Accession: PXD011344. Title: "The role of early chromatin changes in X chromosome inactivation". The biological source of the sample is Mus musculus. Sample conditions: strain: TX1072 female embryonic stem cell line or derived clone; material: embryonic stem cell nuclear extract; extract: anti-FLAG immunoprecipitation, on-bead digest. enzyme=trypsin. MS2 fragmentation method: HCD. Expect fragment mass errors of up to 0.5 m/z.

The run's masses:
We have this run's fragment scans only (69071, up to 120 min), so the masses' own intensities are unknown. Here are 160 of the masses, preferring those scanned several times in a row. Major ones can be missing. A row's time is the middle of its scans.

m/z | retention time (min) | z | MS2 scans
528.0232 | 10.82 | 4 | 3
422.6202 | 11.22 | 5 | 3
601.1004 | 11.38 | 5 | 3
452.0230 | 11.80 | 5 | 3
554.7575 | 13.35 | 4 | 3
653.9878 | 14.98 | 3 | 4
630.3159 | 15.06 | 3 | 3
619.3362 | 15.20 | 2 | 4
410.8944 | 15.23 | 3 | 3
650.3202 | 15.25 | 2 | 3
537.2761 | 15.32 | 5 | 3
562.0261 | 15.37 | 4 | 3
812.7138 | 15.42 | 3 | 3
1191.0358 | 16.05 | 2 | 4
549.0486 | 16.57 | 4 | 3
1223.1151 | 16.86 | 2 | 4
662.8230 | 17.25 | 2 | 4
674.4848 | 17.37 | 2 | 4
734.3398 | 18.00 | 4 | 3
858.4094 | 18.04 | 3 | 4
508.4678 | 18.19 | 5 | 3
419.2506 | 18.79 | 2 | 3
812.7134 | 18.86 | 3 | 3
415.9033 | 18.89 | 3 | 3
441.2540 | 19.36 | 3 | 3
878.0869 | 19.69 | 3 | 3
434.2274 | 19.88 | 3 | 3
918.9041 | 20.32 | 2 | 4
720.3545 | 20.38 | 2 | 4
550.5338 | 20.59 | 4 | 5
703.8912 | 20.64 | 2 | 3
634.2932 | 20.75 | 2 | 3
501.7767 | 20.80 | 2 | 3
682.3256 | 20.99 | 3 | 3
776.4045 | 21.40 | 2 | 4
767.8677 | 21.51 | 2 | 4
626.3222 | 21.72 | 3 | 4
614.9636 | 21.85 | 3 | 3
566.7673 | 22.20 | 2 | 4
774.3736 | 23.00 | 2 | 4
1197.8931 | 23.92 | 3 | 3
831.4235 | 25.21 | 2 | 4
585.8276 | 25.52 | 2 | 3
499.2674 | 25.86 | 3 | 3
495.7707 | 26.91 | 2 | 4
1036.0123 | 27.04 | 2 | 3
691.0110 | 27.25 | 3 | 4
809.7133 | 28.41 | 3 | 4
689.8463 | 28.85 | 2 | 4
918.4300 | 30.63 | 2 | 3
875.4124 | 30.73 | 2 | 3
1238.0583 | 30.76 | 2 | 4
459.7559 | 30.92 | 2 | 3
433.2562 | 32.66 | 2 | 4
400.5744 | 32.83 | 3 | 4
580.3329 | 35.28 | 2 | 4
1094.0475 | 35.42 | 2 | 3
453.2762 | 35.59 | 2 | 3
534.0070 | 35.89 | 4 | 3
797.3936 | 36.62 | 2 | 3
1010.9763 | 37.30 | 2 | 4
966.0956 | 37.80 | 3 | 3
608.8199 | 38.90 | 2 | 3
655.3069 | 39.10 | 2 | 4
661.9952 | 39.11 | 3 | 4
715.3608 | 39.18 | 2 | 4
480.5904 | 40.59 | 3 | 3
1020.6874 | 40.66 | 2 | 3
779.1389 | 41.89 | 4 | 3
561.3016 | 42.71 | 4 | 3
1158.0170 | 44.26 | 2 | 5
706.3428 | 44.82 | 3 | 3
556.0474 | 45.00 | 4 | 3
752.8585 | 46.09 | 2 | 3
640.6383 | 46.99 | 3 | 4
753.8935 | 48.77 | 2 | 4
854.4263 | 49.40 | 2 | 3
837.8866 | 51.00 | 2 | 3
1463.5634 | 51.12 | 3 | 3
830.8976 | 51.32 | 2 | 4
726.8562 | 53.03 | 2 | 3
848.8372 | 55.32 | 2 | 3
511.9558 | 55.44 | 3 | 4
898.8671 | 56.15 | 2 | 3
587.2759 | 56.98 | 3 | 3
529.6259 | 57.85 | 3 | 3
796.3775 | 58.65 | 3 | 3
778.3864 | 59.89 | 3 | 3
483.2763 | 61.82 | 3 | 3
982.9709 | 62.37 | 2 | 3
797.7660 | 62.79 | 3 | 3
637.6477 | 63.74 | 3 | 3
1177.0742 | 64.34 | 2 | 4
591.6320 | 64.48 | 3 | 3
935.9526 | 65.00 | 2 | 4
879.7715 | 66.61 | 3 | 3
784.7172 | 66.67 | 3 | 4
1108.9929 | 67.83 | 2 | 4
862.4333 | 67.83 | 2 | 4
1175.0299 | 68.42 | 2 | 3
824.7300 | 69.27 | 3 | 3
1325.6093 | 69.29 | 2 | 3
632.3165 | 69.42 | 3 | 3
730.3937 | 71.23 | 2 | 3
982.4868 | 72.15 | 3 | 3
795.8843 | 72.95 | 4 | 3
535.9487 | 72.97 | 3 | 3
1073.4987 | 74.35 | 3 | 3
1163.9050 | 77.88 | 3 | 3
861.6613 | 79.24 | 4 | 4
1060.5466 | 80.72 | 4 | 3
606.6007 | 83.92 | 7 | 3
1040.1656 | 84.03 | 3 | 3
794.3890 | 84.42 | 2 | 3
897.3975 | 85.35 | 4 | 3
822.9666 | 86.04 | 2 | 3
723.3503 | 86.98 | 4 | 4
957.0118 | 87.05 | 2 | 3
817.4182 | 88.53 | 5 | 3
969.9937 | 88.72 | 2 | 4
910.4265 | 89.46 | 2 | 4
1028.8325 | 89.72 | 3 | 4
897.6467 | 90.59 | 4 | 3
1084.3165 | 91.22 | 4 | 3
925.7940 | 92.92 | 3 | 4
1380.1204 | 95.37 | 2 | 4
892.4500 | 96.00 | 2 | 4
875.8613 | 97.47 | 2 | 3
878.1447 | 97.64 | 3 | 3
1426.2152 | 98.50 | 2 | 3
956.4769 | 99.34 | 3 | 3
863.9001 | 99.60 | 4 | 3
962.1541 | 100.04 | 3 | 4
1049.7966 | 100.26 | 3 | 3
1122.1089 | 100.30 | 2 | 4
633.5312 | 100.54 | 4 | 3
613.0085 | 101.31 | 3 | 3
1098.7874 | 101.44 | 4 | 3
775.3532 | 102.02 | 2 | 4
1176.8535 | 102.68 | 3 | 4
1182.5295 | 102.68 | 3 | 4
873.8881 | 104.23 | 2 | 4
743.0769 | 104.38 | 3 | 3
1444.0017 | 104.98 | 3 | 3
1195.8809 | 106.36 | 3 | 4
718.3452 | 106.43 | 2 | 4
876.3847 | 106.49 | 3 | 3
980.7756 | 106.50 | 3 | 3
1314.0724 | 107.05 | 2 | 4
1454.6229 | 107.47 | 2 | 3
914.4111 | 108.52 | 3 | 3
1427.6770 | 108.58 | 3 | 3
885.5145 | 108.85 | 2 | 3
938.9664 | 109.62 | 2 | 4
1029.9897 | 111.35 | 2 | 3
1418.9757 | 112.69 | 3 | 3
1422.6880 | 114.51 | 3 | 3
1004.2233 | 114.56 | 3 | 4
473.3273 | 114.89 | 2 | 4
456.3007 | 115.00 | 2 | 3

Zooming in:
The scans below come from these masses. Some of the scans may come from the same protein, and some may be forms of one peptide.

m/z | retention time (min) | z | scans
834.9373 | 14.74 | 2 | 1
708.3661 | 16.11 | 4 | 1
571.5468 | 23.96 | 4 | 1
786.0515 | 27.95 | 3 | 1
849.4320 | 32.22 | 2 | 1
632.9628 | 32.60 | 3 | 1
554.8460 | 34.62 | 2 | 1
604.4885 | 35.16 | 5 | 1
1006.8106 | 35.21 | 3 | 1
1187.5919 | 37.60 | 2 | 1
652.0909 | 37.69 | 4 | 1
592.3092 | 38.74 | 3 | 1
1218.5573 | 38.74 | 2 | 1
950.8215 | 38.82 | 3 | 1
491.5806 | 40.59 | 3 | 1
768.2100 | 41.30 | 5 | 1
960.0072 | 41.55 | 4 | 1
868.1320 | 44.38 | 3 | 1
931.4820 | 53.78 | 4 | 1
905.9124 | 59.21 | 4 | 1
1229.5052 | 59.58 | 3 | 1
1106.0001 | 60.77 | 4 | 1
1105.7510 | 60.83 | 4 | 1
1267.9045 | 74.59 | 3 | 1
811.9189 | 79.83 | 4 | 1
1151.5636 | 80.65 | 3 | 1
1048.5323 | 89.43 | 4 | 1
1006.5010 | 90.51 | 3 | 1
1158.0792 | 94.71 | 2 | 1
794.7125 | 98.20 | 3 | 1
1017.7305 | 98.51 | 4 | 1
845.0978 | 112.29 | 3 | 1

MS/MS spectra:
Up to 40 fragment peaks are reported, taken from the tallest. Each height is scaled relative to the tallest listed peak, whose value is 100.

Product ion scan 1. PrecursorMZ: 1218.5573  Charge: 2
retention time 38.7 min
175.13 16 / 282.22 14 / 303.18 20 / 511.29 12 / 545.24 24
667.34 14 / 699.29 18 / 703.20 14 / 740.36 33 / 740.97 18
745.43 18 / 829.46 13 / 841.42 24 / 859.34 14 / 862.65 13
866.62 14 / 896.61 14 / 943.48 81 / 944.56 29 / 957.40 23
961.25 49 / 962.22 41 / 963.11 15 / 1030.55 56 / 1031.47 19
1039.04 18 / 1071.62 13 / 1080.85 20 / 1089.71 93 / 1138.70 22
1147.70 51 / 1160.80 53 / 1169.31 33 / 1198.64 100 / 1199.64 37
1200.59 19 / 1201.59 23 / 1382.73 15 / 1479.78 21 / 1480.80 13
Shortlist:
#1 AAPTTSSSSS[Phospho]PPSPASPTSLNQGAR (50%)
#2 AAPTTSSSS[Phospho]SPPSPASPTSLNQGAR (15%)
#3 AAPTTSSS[Phospho]SSPPSPASPTSLNQGAR (5%)
#4 AAPTTSS[Phospho]SSSPPSPASPTSLNQGAR (5%)
The doubt is over which residue is modified.
Marked peaks (top candidate): y1+ (175.13), y3+ (303.18), b6-H2O+ (511.29), y5+ (545.24), b8+ (703.20), y15++ (740.36), y7+ (745.43), y8-NH3+ (829.46), b10-H3PO4+ (859.34), y9+ (943.48), y9+ iso1 (944.56), b10+ (957.40), y10+ (1030.55), y10+ iso1 (1031.47), y23-H2O++ (1138.70), y23++ (1147.70), precursor-H3PO4++ (1169.31), y12+ (1198.64), y12+ iso1 (1199.64), y14+ (1382.73), y15+ (1479.78), y15+ iso1 (1480.80)

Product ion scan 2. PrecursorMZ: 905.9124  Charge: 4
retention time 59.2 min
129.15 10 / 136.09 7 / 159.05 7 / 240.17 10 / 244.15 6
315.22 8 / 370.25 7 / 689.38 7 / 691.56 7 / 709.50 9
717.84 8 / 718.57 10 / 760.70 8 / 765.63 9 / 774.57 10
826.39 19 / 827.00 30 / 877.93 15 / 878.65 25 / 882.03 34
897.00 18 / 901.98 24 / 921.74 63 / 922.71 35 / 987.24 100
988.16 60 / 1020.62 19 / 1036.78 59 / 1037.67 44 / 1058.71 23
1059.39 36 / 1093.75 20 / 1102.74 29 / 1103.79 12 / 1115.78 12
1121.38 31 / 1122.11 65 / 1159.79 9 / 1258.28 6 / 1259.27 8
Shortlist: unidentified

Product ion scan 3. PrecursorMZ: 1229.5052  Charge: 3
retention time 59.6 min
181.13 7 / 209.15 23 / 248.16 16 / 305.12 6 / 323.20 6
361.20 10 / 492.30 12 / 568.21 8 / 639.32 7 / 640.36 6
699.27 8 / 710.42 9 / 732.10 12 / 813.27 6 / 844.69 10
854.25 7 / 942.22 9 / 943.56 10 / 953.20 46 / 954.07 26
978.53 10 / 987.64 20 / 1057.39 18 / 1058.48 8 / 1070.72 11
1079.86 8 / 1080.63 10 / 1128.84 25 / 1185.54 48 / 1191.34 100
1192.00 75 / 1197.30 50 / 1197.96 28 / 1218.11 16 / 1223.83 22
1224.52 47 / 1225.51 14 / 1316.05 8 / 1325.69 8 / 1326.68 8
Shortlist:
#1 HANMNMNEDGESTPSS[Phospho]PSEEHTATDNIAFMITK (75%)
#2 HANMNMNEDGESTPS[Phospho]SPSEEHTATDNIAFMITK (10%)
#3 HANMNMNEDGEST[Phospho]PSSPSEEHTATDNIAFMITK (5%)
The doubt is over which residue is modified.
Marked peaks (top candidate): b2+ (209.15), y2+ (248.16), b3-H2O+ (305.12), b3+ (323.20), y3+ (361.20), y4+ (492.30), b5+ (568.21), y5+ (639.32), b6+ (699.27), y6+ (710.42), y13++ (732.10), b7+ (813.27), b8+ (942.22), y17++ (953.20), y18-H3PO4++ (987.64), b9+ (1057.39), b9+ iso1 (1058.48), y19++ or y20-H3PO4++ (1079.86), y20++ (1128.84), precursor-H3PO4+++ (1197.30), precursor-H2O+++ (1223.83), y11+ (1224.52), y11+ iso1 (1225.51), y24++ (1316.05), y12+ (1325.69), b25-H3PO4++ (1326.68)

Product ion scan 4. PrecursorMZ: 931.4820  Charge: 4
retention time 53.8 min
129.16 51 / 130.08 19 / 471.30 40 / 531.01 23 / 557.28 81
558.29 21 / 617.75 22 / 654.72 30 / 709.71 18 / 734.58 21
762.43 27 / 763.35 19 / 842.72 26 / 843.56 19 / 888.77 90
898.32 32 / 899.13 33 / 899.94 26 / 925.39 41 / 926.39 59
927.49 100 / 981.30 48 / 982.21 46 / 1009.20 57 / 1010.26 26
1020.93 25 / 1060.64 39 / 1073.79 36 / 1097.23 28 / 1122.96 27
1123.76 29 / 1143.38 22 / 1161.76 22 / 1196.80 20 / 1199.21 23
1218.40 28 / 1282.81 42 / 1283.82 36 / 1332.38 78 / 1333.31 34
Shortlist:
#1 KEEYIVGKLPSSFVEPVHSEPVKDEDALEPQVK (99%)
Marked peaks: y1-H2O+ (129.16), y4+ (471.30), b9++ (531.01), y13++ (734.58), b6+ (762.43), y15++ (842.72), y24+++ (888.77), b24+++ (899.13), y18++ (1009.20), y28+++ or b18++ (1020.93), b9+ (1060.64), y19++ (1073.79), y20++ (1122.96), y10+ (1143.38), y21++ (1196.80), y32+++ (1199.21), y24++ (1332.38)

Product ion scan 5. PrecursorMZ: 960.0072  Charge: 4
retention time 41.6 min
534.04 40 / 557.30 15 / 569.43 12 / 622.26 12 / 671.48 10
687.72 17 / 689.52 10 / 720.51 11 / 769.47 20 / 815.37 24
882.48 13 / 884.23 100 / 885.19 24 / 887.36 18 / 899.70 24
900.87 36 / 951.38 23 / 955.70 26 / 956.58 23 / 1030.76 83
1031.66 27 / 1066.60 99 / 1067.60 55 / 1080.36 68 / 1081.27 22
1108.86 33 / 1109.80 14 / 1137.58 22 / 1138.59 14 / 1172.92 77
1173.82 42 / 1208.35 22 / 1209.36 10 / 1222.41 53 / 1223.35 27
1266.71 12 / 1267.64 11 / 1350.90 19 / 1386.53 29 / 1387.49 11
Shortlist:
#1 TNRPLPPPPSQRPAEQPPVVGQVQEAPSIGLNNSHK (90%)
Marked peaks: y10++ (534.04), y11++ (569.43), b12++ (671.48), b19+++ (687.72), y7+ (769.47), b23+++ (815.37), y8+ (882.48), b16++ (884.23), b25+++ (900.87), precursor-H2O++++ (955.70), b19++ (1030.76), y10+ (1066.60), y10+ iso1 (1067.60), b20++ (1080.36), b21++ (1108.86), y11+ (1137.58), y11+ iso1 (1138.59), b22++ (1172.92), y34+++ (1208.35), b23++ (1222.41), y12+ (1266.71), y12+ iso1 (1267.64), b25++ (1350.90), b26++ (1386.53)

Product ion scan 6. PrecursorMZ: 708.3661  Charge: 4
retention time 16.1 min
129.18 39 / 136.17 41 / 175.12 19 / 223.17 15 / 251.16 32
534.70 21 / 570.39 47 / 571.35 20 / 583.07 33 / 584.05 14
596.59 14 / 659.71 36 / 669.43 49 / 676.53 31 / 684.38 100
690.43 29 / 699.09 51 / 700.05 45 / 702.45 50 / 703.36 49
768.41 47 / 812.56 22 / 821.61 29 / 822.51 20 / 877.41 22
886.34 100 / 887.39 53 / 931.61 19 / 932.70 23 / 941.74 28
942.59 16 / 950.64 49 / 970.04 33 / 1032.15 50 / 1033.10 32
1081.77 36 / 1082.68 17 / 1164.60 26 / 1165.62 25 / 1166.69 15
Shortlist:
#1 KTLQVVVYEEEEEDGTLKQHKEAK (90%)
Marked peaks: y1-H2O+ (129.18), imm Y (136.17), b5+ (570.39), b5+ iso1 (571.35), b11++ (659.71), b6+ (669.43), b7+ (768.41), y14-H2O++ (812.56), y14++ (821.61), y15-NH3++ or y15-H2O++ (877.41), y15++ (886.34), b8+ (931.61), y16-H2O++ (941.74), y16++ (950.64), y17++ (1032.15), y18++ (1081.77)

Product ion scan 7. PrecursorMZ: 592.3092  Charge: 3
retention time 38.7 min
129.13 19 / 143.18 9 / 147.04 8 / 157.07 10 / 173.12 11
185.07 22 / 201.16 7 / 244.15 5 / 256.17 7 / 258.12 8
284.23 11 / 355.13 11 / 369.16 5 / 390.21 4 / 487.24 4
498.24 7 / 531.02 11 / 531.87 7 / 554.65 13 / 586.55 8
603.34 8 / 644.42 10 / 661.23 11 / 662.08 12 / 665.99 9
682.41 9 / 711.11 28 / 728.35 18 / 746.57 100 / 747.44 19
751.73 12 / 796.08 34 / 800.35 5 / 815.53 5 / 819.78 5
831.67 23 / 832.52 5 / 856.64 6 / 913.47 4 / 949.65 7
Shortlist:
#1 [Acetyl]-AAVAVAVREESRSEMK (99%)
Marked peaks: y1-H2O+ (129.13), y1+ (147.04), a2+ (157.07), b2+ (185.07), a3+ (256.17), b3+ (284.23), b4+ (355.13), y6++ (369.16), y3-NH3+ (390.21), y14+++ (531.02), precursor-H2O+++ (586.55), y11++ (661.23), y12++ (711.11), y13++ (746.57), y14++ (796.08), y15++ (831.67)

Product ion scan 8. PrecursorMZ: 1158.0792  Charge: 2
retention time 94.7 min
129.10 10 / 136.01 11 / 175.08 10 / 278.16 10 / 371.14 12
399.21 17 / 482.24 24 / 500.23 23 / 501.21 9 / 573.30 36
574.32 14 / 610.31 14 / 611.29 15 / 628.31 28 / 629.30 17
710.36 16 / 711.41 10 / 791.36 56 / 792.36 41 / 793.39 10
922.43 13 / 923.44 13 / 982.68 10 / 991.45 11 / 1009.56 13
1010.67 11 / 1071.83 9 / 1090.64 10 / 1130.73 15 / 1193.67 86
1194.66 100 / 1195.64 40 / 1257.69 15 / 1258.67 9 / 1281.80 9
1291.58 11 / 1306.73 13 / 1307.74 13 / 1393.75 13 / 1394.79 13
Shortlist:
#1 [Gln->pyro-Glu]-QSSLTQYMSIPSSVIHPAMVR (99%)
Marked peaks: imm Y (136.01), y1+ (175.08), a4+ (371.14), b4+ (399.21), b5-H2O+ (482.24), b5+ (500.23), b5+ iso1 (501.21), y5+ (573.30), y5+ iso1 (574.32), b6-H2O+ (610.31), b6-NH3+ (611.29), b6+ (628.31), y6+ (710.36), b7+ (791.36), b8+ (922.43), b9-H2O+ (991.45), y9+ (1009.56), y11+ (1193.67), y12+ (1306.73), y13+ (1393.75), y13+ iso1 (1394.79)

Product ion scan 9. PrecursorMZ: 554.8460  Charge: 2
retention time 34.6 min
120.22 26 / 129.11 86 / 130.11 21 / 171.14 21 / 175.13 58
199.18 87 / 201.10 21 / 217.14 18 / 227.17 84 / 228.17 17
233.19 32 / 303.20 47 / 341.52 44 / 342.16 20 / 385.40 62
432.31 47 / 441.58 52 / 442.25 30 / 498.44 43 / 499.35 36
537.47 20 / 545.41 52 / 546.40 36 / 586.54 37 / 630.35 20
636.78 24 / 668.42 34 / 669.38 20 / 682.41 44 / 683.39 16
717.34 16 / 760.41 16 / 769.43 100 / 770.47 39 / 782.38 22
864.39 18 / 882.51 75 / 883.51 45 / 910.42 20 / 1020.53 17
Shortlist:
#1 LLISHLSGIR (99%)
Marked peaks: y1+ (175.13), a2+ (199.18), b2+ (227.17), y7++ (385.40), y4+ (432.31), y8++ (442.25), y9++ (498.44), y5+ (545.41), y6+ (682.41), y6+ iso1 (683.39), y7+ (769.43), y7+ iso1 (770.47), y8+ (882.51), y8+ iso1 (883.51)

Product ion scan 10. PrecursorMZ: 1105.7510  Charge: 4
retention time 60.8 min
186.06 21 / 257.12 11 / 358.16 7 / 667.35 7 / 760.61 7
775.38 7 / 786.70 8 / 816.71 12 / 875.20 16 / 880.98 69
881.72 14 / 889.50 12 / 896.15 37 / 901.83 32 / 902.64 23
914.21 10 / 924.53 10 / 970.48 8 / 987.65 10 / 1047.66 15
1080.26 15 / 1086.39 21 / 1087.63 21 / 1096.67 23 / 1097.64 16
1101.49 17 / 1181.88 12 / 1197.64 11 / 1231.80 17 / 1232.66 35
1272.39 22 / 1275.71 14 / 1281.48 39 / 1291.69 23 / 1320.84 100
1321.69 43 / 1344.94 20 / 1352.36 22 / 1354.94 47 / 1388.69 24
Shortlist:
#1 ANATGYFSGNDHNVVTMPPTADGKHTYTSWDLEDMEKYR isolated at M+1 (85%)
Marked peaks: b2+ (186.06), b3+ (257.12), b4+ (358.16), y22+++ (880.98), y23+++ (924.53), y7+ (970.48), b19++ or y15++ (987.65), y17++ or b11-H2O+ (1080.26), y32+++ (1232.66), y21++ (1272.39), y33+++ (1281.48), y22++ (1320.84), y35+++ (1354.94), y36+++ (1388.69)

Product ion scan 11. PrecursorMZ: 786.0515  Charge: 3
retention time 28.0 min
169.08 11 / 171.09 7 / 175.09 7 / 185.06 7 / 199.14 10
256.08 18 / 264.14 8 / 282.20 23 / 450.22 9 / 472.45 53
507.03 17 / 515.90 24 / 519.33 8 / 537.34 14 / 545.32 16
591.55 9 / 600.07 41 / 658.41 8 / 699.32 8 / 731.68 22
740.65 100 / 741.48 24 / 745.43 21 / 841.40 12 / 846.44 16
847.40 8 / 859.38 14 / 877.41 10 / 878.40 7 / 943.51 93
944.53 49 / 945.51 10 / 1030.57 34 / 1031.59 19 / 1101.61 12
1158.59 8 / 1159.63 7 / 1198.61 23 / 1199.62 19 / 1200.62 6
Shortlist:
#1 AAPTTSSSSSPPSPASPTSLNQGAR (90%)
Marked peaks: b4++ (171.09), y1+ (175.09), y9++ (472.45), y10++ (515.90), y5+ (545.32), y12++ (600.07), y6+ (658.41), y15++ (740.65), y7+ (745.43), y8+ (846.44), y8+ iso1 (847.40), b10-H2O+ (859.38), b10+ (877.41), y9+ (943.51), y9+ iso1 (944.53), y10+ (1030.57), y10+ iso1 (1031.59), y11+ (1101.61), b13+ (1158.59), b13+ iso1 (1159.63), y12+ (1198.61), y12+ iso1 (1199.62)

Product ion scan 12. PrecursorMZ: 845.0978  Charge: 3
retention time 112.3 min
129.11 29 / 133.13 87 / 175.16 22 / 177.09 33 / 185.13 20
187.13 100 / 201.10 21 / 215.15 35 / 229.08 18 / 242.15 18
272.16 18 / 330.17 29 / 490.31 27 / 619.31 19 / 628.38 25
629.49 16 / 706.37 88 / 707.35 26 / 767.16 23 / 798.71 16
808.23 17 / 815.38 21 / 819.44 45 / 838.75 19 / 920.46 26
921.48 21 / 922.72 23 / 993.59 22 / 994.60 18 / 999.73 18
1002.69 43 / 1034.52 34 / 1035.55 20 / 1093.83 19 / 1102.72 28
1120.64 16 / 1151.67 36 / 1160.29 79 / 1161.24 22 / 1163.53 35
Shortlist:
#1 TLDSLEQTIKQLENTISEMSPR (99%)
Marked peaks: y1+ (175.16), a2+ (187.13), b2+ (215.15), y2+ (272.16), b3+ (330.17), y4+ (490.31), y5+ (619.31), y6+ (706.37), y6+ iso1 (707.35), y13++ (767.16), y7+ (819.44), y8+ (920.46), y17-H2O++ (993.59), y17++ (1002.69), y9+ (1034.52), y9+ iso1 (1035.55), y19-H2O++ (1093.83), y19++ (1102.72), y20++ (1160.29), y10+ (1163.53)

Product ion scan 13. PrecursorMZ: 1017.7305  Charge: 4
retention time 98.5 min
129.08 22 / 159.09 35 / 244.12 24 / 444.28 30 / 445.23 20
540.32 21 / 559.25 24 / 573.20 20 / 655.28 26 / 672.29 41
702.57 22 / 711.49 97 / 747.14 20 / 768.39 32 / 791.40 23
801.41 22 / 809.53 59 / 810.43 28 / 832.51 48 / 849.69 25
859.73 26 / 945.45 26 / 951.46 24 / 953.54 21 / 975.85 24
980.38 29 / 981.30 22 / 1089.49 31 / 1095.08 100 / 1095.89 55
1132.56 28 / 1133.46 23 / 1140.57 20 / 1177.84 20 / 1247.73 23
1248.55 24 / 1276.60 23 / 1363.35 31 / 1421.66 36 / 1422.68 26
Shortlist:
#1 NSNENLLPGYLKPETMVMMWTPVPNTEMSWDKEGK isolated at M+1 (50%)
Marked peaks: y1-H2O+ (129.08), imm W (159.09), y4-NH3+ (444.28), b5+ (559.25), b6-NH3+ (655.28), b6+ (672.29), y12++ (711.49), b7-NH3+ (768.39), y14++ (809.53), b17++ or y24+++ (951.46), y8+ (980.38), y8+ iso1 (981.30), y28+++ (1095.08), y29+++ (1132.56), y12+ (1421.66), y12+ iso1 (1422.68)

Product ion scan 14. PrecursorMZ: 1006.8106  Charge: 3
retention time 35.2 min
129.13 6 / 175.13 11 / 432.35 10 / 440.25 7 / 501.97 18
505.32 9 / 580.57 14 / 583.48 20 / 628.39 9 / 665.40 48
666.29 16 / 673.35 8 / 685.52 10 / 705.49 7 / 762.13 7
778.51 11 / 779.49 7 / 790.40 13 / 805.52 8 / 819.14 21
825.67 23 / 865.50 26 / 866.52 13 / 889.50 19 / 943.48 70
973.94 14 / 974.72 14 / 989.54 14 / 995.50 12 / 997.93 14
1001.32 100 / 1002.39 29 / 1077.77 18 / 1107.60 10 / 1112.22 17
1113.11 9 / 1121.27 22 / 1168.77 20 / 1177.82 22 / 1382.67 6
Shortlist:
#1 RQSSMTVVSQYDNLEDYHSLPQHQR (99%)
Marked peaks: a1+ (129.13), y1+ (175.13), y3+ (440.25), y8++ (501.97), y9++ (583.48), y5+ (665.40), y5+ iso1 (666.29), b6-H2O+ (673.35), y11++ (705.49), y12++ (762.13), y6+ (778.51), y6+ iso1 (779.49), b7+ (790.40), b14++ (805.52), y13++ (819.14), y7+ (865.50), y7+ iso1 (866.52), b8+ (889.50), b18++ (1077.77), b19-H2O++ (1112.22), b19++ (1121.27), b20-H2O++ (1168.77), b20++ (1177.82), b12+ (1382.67)

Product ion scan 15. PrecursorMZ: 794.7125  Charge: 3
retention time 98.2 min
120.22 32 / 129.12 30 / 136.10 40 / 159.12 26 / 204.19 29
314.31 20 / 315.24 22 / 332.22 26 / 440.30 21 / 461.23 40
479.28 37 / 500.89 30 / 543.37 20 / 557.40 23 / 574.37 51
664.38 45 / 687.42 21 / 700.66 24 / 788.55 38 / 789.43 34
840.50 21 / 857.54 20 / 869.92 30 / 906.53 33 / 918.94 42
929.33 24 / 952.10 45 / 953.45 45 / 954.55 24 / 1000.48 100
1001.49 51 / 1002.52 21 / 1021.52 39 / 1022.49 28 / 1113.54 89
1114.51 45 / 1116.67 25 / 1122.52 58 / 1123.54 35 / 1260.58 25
Shortlist:
#1 SAESPRDAADLFTDLENAFQGK (99%)
Marked peaks: imm F (120.22), y1-H2O+ (129.12), b2+ (159.12), y2+ (204.19), y3-H2O+ (314.31), y3+ (332.22), y4-H2O+ (461.23), y4+ (479.28), b10++ (500.89), b11++ (557.40), y6+ (664.38), a9+ (857.54), y8+ (906.53), b10+ (1000.48), b10+ iso1 (1001.49), y9+ (1021.52), y9+ iso1 (1022.49), b11+ (1113.54), b11+ iso1 (1114.51), y10+ (1122.52), y10+ iso1 (1123.54), b12+ (1260.58)

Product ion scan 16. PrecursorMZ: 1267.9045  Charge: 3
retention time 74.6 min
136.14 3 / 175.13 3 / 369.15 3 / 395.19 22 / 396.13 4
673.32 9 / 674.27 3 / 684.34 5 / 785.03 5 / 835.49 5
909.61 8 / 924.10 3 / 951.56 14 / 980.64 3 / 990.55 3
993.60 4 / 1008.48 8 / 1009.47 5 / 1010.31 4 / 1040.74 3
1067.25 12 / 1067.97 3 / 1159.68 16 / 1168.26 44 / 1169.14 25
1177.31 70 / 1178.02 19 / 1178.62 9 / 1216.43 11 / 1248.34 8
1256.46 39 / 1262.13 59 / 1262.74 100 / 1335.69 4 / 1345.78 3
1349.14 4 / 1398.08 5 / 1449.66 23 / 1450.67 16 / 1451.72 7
Shortlist:
#1 RGGPPFAFVEFEDPRDAEDAVYGRDGYDYDGYR (90%)
Marked peaks: imm Y (136.14), y1+ (175.13), y3+ (395.19), y3+ iso1 (396.13), y5+ (673.32), y5+ iso1 (674.27), y20+++ (785.03), y14++ (835.49), b16++ (909.61), y7+ or b26+++ (951.56), y8-H2O+ (990.55), y8+ (1008.48), b19++ (1067.25), y20-H2O++ (1168.26), y20++ (1177.31), y30+++ (1178.02), b13+ (1449.66), b13+ iso1 (1450.67)

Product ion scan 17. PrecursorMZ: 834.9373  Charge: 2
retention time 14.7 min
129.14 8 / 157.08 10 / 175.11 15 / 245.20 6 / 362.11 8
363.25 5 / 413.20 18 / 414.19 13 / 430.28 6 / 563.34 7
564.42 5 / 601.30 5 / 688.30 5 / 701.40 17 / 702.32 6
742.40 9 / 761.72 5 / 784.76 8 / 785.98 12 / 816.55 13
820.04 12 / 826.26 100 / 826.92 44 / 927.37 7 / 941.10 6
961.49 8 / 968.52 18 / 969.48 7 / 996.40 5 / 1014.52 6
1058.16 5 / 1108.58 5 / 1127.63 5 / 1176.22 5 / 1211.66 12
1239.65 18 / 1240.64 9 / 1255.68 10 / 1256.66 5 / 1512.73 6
Shortlist:
#1 RQEQLSPEGTLPASR (99%)
Marked peaks: a1+ (129.14), y1-H2O+ (157.08), y1+ (175.11), y2-NH3+ (245.20), y4-NH3+ (413.20), b3+ (414.19), y4+ (430.28), y7+ (701.40), y7+ iso1 (702.32), b6+ (742.40), precursor-H2O++ (826.26), precursor-NH3++ (826.92), y9+ (927.37), b8+ (968.52), b8+ iso1 (969.48), y10-H2O+ (996.40), y10+ (1014.52), b10-H2O+ (1108.58), y11+ (1127.63), a11+ (1211.66), b11+ (1239.65), b11+ iso1 (1240.64), y12+ (1255.68), y12+ iso1 (1256.66), y14+ (1512.73)

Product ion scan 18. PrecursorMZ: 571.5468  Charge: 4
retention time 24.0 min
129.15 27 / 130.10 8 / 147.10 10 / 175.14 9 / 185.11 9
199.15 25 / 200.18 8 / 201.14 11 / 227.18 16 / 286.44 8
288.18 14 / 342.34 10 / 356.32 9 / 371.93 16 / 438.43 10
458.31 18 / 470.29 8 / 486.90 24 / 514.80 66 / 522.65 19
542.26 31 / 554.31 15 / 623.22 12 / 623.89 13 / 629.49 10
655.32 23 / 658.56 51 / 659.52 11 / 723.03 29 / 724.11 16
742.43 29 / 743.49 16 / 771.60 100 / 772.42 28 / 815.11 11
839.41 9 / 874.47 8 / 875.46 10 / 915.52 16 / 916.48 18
Shortlist:
#1 RQEQLSPEGTLPASRTDEIR (99%)
Marked peaks: a1+ (129.15), y1+ (175.14), y2+ (288.18), b6++ (371.93), y14+++ (514.80), b4+ (542.26), b17+++ (623.22), b5+ (655.32), y12++ (658.56), y13++ (723.03), b6+ (742.43), b6+ iso1 (743.49), y14++ (771.60), y15++ (815.11), b7+ (839.41)

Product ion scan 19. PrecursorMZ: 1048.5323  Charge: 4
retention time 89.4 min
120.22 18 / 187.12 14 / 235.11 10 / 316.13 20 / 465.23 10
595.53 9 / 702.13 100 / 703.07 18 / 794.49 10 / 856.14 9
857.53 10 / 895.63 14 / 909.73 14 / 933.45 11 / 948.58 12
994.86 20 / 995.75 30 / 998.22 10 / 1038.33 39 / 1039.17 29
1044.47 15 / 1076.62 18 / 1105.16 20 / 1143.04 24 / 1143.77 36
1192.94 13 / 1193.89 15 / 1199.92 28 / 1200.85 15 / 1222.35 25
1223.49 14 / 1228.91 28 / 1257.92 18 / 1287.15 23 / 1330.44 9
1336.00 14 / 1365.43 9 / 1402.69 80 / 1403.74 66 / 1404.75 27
Shortlist:
#1 VSFSSSGLNSLEGEINKGPNVSGLQCAIPDLENQKLNFGK (90%)
Marked peaks: imm F (120.22), b2+ (187.12), b3-H2O+ (316.13), y4+ (465.23), y12++ (702.13), y24+++ (857.53), y25+++ (895.63), y16++ (909.73), y26+++ (933.45), y8+ (948.58), y18++ (994.86), y29+++ or y19++ (1038.33), y31+++ (1105.16), y32+++ (1143.04), y22++ (1192.94), y35+++ (1228.91), y36+++ (1257.92), y38+++ (1336.00), y12+ (1402.69), y12+ iso1 (1403.74)

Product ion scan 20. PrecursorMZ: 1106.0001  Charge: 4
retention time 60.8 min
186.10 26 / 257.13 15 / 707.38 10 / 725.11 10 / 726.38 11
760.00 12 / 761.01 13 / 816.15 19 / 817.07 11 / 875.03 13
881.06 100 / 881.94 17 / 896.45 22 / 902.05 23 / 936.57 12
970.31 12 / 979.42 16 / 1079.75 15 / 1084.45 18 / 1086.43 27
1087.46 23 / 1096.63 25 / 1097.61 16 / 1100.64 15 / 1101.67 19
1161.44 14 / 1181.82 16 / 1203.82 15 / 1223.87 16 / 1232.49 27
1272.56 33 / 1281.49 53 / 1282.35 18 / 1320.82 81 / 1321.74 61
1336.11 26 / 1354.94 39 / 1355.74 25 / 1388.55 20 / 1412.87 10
Shortlist:
#1 ANATGYFSGNDHNVVTMPPTADGKHTYTSWDLEDMEKYR isolated at M+2 (80%)
Marked peaks: b2+ (186.10), b3+ (257.13), b7-H2O+ (707.38), b14++ or b7+ (725.11), y5+ (726.38), y22+++ (881.06), y7+ (970.31), y20++ or b24++ (1223.87), y32+++ (1232.49), y21++ (1272.56), y33+++ (1281.49), y22++ (1320.82), y35+++ (1354.94), y36+++ (1388.55)

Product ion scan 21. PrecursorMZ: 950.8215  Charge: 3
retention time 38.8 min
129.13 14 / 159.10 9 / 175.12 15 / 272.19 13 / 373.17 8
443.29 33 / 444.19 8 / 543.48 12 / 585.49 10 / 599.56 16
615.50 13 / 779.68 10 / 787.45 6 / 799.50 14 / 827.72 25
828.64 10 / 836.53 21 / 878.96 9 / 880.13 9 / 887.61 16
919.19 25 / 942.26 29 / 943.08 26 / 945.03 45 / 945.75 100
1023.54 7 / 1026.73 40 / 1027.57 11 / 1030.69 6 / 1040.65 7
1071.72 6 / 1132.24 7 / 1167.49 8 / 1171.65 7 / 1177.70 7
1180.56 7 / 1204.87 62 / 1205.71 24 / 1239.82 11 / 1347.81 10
Shortlist:
#1 RSENRVVVSGLPPSGSWQDLKDHMR (90%)
Marked peaks: a1+ (129.13), imm W (159.10), y1+ (175.12), b3+ (373.17), y3+ (443.29), y3+ iso1 (444.19), b11++ (599.56), y6+ (799.50), y14++ (827.72), precursor-H2O+++ (945.03), b19++ (1026.73), b11-NH3+ (1180.56), b22++ (1204.87), y22++ (1239.82), y24++ (1347.81)

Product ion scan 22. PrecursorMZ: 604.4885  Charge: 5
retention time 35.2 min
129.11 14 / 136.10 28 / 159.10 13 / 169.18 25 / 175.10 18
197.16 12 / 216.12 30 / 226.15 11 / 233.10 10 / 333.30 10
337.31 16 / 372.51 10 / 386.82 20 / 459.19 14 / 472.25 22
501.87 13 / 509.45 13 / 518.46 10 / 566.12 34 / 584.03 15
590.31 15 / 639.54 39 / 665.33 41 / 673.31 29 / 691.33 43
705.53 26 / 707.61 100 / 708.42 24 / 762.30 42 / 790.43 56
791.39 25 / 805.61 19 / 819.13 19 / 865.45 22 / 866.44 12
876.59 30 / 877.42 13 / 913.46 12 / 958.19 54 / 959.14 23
Same neutral mass as scan 14, in a different charge state and at about the same time. The peaks in common include scan 14's b14++, y1+, y5+, y7+, y8++, y11++, y12++ and y13++.
Shortlist:
#1 RQSSMTVVSQYDNLEDYHSLPQHQR (99%)
Marked peaks: a1+ (129.11), imm Y (136.10), y1+ (175.10), y5++ (333.30), b4+ (459.19), y8++ (501.87), b5+ (590.31), y5+ (665.33), b6-H2O+ (673.31), b6+ (691.33), y11++ (705.53), y12++ (762.30), b7+ (790.43), b7+ iso1 (791.39), b14++ (805.61), y13++ (819.13), y7+ (865.45), y7+ iso1 (866.44), y14++ (876.59), y15++ (958.19)

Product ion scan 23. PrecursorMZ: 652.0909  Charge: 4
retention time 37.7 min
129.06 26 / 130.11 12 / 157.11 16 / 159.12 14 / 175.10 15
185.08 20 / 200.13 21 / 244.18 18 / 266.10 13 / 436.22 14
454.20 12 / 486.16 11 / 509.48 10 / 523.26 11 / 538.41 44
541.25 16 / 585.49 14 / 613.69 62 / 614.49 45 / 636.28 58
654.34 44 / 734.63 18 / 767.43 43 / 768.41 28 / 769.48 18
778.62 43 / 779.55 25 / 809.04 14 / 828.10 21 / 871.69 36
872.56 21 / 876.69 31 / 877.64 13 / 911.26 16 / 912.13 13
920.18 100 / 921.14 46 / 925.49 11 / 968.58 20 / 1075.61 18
Shortlist:
#1 SAHSASLIPSVSN[Deamidated]GSLKFQSPPHAGK (85%)
Marked peaks: y1-H2O+ (129.06), b2+ (159.12), b5-H2O+ (436.22), b5+ (454.20), y5+ (509.48), b6-H2O+ (523.26), b6+ (541.25), y18+++ (613.69), b7-H2O+ (636.28), b7+ (654.34), b8+ (767.43), b8+ iso1 (768.41), y15++ (778.62), y16++ (828.10), y17++ (871.69), y18++ (920.18), y9+ (968.58)

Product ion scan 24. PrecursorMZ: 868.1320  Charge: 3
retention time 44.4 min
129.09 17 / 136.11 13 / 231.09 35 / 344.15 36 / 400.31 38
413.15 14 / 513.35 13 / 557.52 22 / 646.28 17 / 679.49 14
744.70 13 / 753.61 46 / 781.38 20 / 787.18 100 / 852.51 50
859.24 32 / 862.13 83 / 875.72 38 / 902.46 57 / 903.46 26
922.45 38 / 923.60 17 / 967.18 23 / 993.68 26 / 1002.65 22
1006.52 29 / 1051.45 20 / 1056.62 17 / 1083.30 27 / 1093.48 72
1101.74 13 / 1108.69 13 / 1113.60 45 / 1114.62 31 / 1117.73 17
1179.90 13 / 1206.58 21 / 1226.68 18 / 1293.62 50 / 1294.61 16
Shortlist:
#1 QDPIRELPGPGSQLGGTAGEKLPAGR isolated at M+1 (90%)
Marked peaks: y4+ (400.31), y5+ (513.35), y12++ (557.52), b13-H2O++ (679.49), b14++ (744.70), y24+++ (787.18), b7+ or b17++ (852.51), precursor-H2O+++ (862.13), y19++ (875.72), b9+ (1006.52), y11+ (1056.62), b22++ (1101.74), y12+ (1113.60), y12+ iso1 (1114.62), y24++ (1179.90), y13+ (1226.68)

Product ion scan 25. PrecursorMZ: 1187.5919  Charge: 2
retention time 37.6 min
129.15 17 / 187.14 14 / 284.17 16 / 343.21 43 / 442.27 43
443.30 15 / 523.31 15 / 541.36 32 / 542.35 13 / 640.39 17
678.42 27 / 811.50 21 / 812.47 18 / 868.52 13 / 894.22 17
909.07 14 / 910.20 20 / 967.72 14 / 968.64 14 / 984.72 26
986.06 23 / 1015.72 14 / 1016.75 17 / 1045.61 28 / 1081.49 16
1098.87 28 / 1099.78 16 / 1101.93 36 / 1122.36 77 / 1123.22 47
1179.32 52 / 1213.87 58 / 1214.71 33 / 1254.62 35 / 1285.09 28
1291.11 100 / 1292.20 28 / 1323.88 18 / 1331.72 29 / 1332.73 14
Shortlist:
#1 TLQVVVYEEEEEDGTLKQHK (90%)
Marked peaks: y1-H2O+ (129.15), a2+ (187.14), y2+ (284.17), b3+ (343.21), b4+ (442.27), b4+ iso1 (443.30), b5-H2O+ or y4-NH3+ (523.31), b5+ (541.36), b5+ iso1 (542.35), b6+ (640.39), y7+ (811.50), y17++ (1016.75)

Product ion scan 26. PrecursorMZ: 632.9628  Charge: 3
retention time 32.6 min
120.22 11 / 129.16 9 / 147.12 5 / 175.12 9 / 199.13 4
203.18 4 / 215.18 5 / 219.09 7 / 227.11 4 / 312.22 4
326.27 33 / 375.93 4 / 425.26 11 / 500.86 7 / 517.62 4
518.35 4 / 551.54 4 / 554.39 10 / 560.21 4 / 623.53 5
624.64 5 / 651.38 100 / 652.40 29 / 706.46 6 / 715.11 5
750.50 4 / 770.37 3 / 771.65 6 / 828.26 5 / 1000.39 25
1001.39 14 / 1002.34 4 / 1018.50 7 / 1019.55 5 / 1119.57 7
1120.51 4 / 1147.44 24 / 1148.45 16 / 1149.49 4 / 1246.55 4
Shortlist:
#1 SSIHSEEDDFVPELHR (99%)
Marked peaks: imm F (120.22), a2+ (147.12), y1+ or b2+ (175.12), y2+ (312.22), y5++ (326.27), y6++ (375.93), y3+ or b4+ (425.26), b9++ (500.86), y4+ (554.39), y5+ (651.38), y5+ iso1 (652.40), y6+ (750.50), b7+ (770.37), b9+ (1000.39), b9+ iso1 (1001.39), b10+ (1147.44), b10+ iso1 (1148.45), b11+ (1246.55)

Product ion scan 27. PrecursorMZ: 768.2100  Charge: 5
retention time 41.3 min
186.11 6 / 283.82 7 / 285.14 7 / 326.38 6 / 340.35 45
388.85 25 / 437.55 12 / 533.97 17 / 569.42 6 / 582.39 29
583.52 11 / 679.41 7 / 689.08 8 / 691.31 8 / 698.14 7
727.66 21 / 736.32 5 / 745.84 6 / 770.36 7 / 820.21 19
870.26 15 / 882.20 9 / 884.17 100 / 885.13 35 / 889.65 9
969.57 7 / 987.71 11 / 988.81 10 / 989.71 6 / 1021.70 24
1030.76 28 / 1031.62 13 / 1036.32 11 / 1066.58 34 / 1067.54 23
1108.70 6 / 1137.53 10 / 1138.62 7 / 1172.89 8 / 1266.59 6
The same neutral mass as scan 5, in a different charge state and at about the same time. Recurring here: that scan's b21++, b22++, y8+, y10+, y10++, y11+, y11++ and y12+.
Shortlist:
#1 TNRPLPPPPSQRPAEQPPVVGQVQEAPSIGLNNSHK (99%)
Marked peaks: y3++ (186.11), b6++ (340.35), b7++ (388.85), b8++ (437.55), y10++ (533.97), y11++ (569.42), b5+ (582.39), b5+ iso1 (583.52), b6+ (679.41), y20+++ (691.31), y13++ (698.14), b15++ (820.21), y8+ (882.20), b16++ (884.17), y17++ (889.65), y9+ (969.57), y19++ (987.71), b19-H2O++ (1021.70), b19++ (1030.76), y20++ (1036.32), y10+ (1066.58), y10+ iso1 (1067.54), b21++ (1108.70), y11+ (1137.53), y11+ iso1 (1138.62), b22++ (1172.89), y12+ (1266.59)

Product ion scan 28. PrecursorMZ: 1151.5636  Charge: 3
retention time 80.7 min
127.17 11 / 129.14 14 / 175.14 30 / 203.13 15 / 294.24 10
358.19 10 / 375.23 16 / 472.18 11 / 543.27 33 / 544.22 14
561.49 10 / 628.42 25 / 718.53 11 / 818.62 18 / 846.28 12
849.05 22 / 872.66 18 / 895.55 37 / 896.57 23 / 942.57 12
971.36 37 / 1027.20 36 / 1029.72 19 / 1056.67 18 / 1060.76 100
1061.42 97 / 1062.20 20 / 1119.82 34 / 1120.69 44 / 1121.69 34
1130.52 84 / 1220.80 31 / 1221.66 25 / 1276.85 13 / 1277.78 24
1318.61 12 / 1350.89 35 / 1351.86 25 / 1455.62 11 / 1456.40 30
Shortlist:
#1 AMGDPAPIFLSDGTAAAQCPMGASAPQ[Deamidated]PGLPEKVR (50%)
#2 AMGDPAPIFLSDGTAAAQ[Deamidated]CPMGASAPQPGLPEKVR (15%)
The doubt is over which residue is modified.
Marked peaks (top candidate): y1+ (175.14), b2+ (203.13), b4-NH3+ (358.19), b4+ (375.23), b5+ (472.18), b6+ (543.27), b6+ iso1 (544.22), y10++ (561.49), y5+ (628.42), y16++ (818.62), b18-H2O++ (849.05), y8+ (895.55), y8+ iso1 (896.57), y31+++ (1027.20), y23++ (1119.82), y10+ (1121.69), y25++ (1220.80), y27++ or y13+ (1350.89), y29++ (1455.62)

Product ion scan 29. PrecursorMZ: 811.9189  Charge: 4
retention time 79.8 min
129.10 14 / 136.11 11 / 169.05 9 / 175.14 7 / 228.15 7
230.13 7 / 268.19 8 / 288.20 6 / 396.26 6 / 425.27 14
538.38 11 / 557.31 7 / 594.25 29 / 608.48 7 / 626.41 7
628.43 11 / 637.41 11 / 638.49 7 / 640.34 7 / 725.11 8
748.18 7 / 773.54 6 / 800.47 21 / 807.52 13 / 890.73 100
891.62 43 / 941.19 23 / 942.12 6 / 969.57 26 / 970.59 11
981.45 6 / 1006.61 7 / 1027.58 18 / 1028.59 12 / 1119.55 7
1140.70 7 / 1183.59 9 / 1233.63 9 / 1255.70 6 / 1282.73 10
Shortlist:
#1 VKGPIMSQYDNMTPAVQEDLGGIYVIHLR (99%)
Marked peaks: imm Y (136.11), y1+ (175.14), b2+ (228.15), b3-NH3+ (268.19), y2+ (288.20), y3+ (425.27), y4+ (538.38), y16+++ (594.25), b6+ (626.41), y11++ (628.43), y5+ (637.41), y6+ (800.47), precursor-H2O++++ (807.52), y16++ (890.73), y17++ (941.19), y8+ (970.59), y9+ (1027.58), y9+ iso1 (1028.59), b10+ (1119.55), y10+ (1140.70), b11+ (1233.63), y11+ (1255.70)

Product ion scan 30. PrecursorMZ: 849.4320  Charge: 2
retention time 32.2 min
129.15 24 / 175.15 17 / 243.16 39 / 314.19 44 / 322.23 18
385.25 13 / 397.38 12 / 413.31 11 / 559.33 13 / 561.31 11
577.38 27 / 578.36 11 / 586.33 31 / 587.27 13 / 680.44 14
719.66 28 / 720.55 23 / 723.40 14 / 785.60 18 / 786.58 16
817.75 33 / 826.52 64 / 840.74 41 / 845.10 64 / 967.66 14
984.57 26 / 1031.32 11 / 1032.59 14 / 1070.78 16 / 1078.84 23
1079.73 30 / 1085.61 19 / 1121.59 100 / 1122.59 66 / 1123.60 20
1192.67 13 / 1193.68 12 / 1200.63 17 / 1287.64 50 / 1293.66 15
Shortlist:
#1 KFETAPGMIHPGAWR (99%)
Marked peaks: y1+ (175.15), b5-H2O+ (559.33), y10++ (561.31), b5+ (577.38), b5+ iso1 (578.36), y5+ (586.33), y5+ iso1 (587.27), y6+ (723.40), y14++ (785.60), precursor-H2O++ (840.74), y8+ (967.66), y10+ (1121.59), y10+ iso1 (1122.59), y11+ (1192.67), y11+ iso1 (1193.68), y12+ (1293.66)

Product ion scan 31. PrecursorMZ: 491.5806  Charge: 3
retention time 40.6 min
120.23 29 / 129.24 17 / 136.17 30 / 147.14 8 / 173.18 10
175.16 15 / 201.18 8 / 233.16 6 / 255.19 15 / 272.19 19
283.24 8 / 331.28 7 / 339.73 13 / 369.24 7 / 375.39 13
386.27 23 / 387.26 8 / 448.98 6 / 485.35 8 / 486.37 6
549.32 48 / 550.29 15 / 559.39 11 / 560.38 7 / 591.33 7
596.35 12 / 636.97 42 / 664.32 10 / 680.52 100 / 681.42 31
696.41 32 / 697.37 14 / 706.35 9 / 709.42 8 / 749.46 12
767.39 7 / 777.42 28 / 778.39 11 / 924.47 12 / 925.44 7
Shortlist:
#1 LSSRDFAFYNPR (99%)
Marked peaks: imm F (120.23), imm Y (136.17), a2+ (173.18), y1+ (175.16), b2+ (201.18), y2-NH3+ (255.19), y2+ (272.19), y3-NH3+ (369.24), y3+ (386.27), y3+ iso1 (387.26), y4+ (549.32), y4+ iso1 (550.29), b5+ (559.39), y10++ (636.97), y11++ (680.52), y5+ (696.41), y5+ iso1 (697.37), b6+ (706.35), y6+ (767.39), b7+ (777.42), b7+ iso1 (778.39), b8+ (924.47), b8+ iso1 (925.44)

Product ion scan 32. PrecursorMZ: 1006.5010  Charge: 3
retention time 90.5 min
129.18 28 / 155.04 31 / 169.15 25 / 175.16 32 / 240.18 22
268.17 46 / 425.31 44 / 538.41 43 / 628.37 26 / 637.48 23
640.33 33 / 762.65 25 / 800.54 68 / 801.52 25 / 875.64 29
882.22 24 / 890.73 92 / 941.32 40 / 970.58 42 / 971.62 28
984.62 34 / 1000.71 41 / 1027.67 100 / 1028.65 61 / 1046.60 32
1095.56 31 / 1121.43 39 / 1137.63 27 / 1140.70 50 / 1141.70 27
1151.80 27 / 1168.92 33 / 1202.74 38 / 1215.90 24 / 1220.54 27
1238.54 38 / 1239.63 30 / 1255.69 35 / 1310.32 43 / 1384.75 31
Against scan 29, this peptide measures about 227.17 Da lighter. Recurring here: scan 29's y5+, y6+, y8+, y9+, y10+, y11+, y16++ and y17++.
Shortlist:
#1 GPIMSQYDNMTPAVQEDLGGIYVIHLR (99%)
Marked peaks: b2+ (155.04), y1+ (175.16), a3+ (240.18), b3+ (268.17), y3+ (425.31), y4+ (538.41), y5+ (637.48), y6+ (800.54), y6+ iso1 (801.52), b16++ or y16-NH3++ (882.22), y16++ (890.73), y17++ (941.32), y8+ (970.58), y8+ iso1 (971.62), precursor-H2O+++ (1000.71), y9+ (1027.67), y9+ iso1 (1028.65), y20++ (1121.43), b10+ (1137.63), y10+ (1140.70), y10+ iso1 (1141.70), y21++ (1202.74), b11-H2O+ (1220.54), b11+ (1238.54), b11+ iso1 (1239.63), y11+ (1255.69), y23++ (1310.32), y12+ (1384.75)

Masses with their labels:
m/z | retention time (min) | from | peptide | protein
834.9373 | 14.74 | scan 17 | RQEQLSPEGTLPASR | Skt
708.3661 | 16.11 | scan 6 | KTLQVVVYEEEEEDGTLKQHKEAK | Skt
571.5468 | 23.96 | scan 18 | RQEQLSPEGTLPASRTDEIR | Skt
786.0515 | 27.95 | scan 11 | AAPTTSSSSSPPSPASPTSLNQGAR | Skt
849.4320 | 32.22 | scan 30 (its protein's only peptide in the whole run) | KFETAPGMIHPGAWR | Ubap2l (rests on one peptide)
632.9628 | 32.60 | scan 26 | SSIHSEEDDFVPELHR | Arhgap32
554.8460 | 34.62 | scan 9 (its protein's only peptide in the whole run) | LLISHLSGIR | Lactb (rests on one peptide)
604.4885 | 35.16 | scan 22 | RQSSMTVVSQYDNLEDYHSLPQHQR | Arhgap32
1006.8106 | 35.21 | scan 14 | RQSSMTVVSQYDNLEDYHSLPQHQR | Arhgap32
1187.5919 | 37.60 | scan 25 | TLQVVVYEEEEEDGTLKQHK | Skt
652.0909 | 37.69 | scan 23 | SAHSASLIPSVSN[Deamidated]GSLKFQSPPHAGK | Skt
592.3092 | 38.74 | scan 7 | [Acetyl]-AAVAVAVREESRSEMK | Eif2b4
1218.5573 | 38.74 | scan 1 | AAPTTSSSSS[Phospho]PPSPASPTSLNQGAR (uncertain) | Skt, if the peptide is right
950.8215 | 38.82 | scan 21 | RSENRVVVSGLPPSGSWQDLKDHMR | Srsf1
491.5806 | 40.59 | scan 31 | LSSRDFAFYNPR | Arhgap32
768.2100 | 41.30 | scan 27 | TNRPLPPPPSQRPAEQPPVVGQVQEAPSIGLNNSHK | Arhgap32
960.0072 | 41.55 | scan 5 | TNRPLPPPPSQRPAEQPPVVGQVQEAPSIGLNNSHK | Arhgap32
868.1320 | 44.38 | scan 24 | QDPIRELPGPGSQLGGTAGEKLPAGR isolated at M+1 | Eif2b4
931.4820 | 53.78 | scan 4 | KEEYIVGKLPSSFVEPVHSEPVKDEDALEPQVK | Akap1
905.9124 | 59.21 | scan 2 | unknown | -
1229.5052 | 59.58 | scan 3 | HANMNMNEDGESTPSS[Phospho]PSEEHTATDNIAFMITK (site uncertain) | Skt
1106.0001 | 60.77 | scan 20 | ANATGYFSGNDHNVVTMPPTADGKHTYTSWDLEDMEKYR isolated at M+2 (uncertain) | Arhgap32, if the peptide is right
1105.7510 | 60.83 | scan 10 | ANATGYFSGNDHNVVTMPPTADGKHTYTSWDLEDMEKYR isolated at M+1 | Arhgap32
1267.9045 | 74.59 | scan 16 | RGGPPFAFVEFEDPRDAEDAVYGRDGYDYDGYR | Srsf1
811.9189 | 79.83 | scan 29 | VKGPIMSQYDNMTPAVQEDLGGIYVIHLR | Arhgap32
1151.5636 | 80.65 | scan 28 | AMGDPAPIFLSDGTAAAQCPMGASAPQ[Deamidated]PGLPEKVR (uncertain) | Arhgap32, if the peptide is right
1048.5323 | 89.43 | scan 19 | VSFSSSGLNSLEGEINKGPNVSGLQCAIPDLENQKLNFGK | Skt
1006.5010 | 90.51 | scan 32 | GPIMSQYDNMTPAVQEDLGGIYVIHLR | Arhgap32
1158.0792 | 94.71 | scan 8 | [Gln->pyro-Glu]-QSSLTQYMSIPSSVIHPAMVR | Eif2b4
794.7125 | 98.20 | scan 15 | SAESPRDAADLFTDLENAFQGK | Tubgcp3
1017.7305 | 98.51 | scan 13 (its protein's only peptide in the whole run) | NSNENLLPGYLKPETMVMMWTPVPNTEMSWDKEGK isolated at M+1 (uncertain) | Lactb, if the peptide is right (rests on one peptide)
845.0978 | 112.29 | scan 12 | TLDSLEQTIKQLENTISEMSPR | Skt

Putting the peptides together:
- Scans 3, 6, 11, 12, 17, 18, 19, 23 and 25: 9 peptides of Sickle tail protein (Skt, A2AQ25). These scans cover residues 1268-1307, 1362-1394, 1600-1623, 1642-1661, 1667-1688, 1849-1874 and 1890-1914 of its 1946 residues. Scan 1 may belong here too.
- Scans 5, 10, 14, 22, 26, 27, 29, 31 and 32: 7 peptides of Rho GTPase-activating protein 32 (Arhgap32, Q811P8). These scans cover residues 43-58, 1306-1341, 1687-1698, 1716-1754, 1768-1796 and 2015-2039 of its 2089 residues. Scans 20 and 28 may belong here too.
- Scans 7, 8 and 24: 3 peptides of Translation initiation factor eIF2B subunit delta (Eif2b4, Q61749). These scans cover residues 2-17, 70-95 and 190-210 of its 524 residues.
- Scans 16 and 21: 2 peptides of Serine/arginine-rich splicing factor 1 (Srsf1, Q6PDM2). These scans cover residues 51-83 and 118-142 of its 248 residues.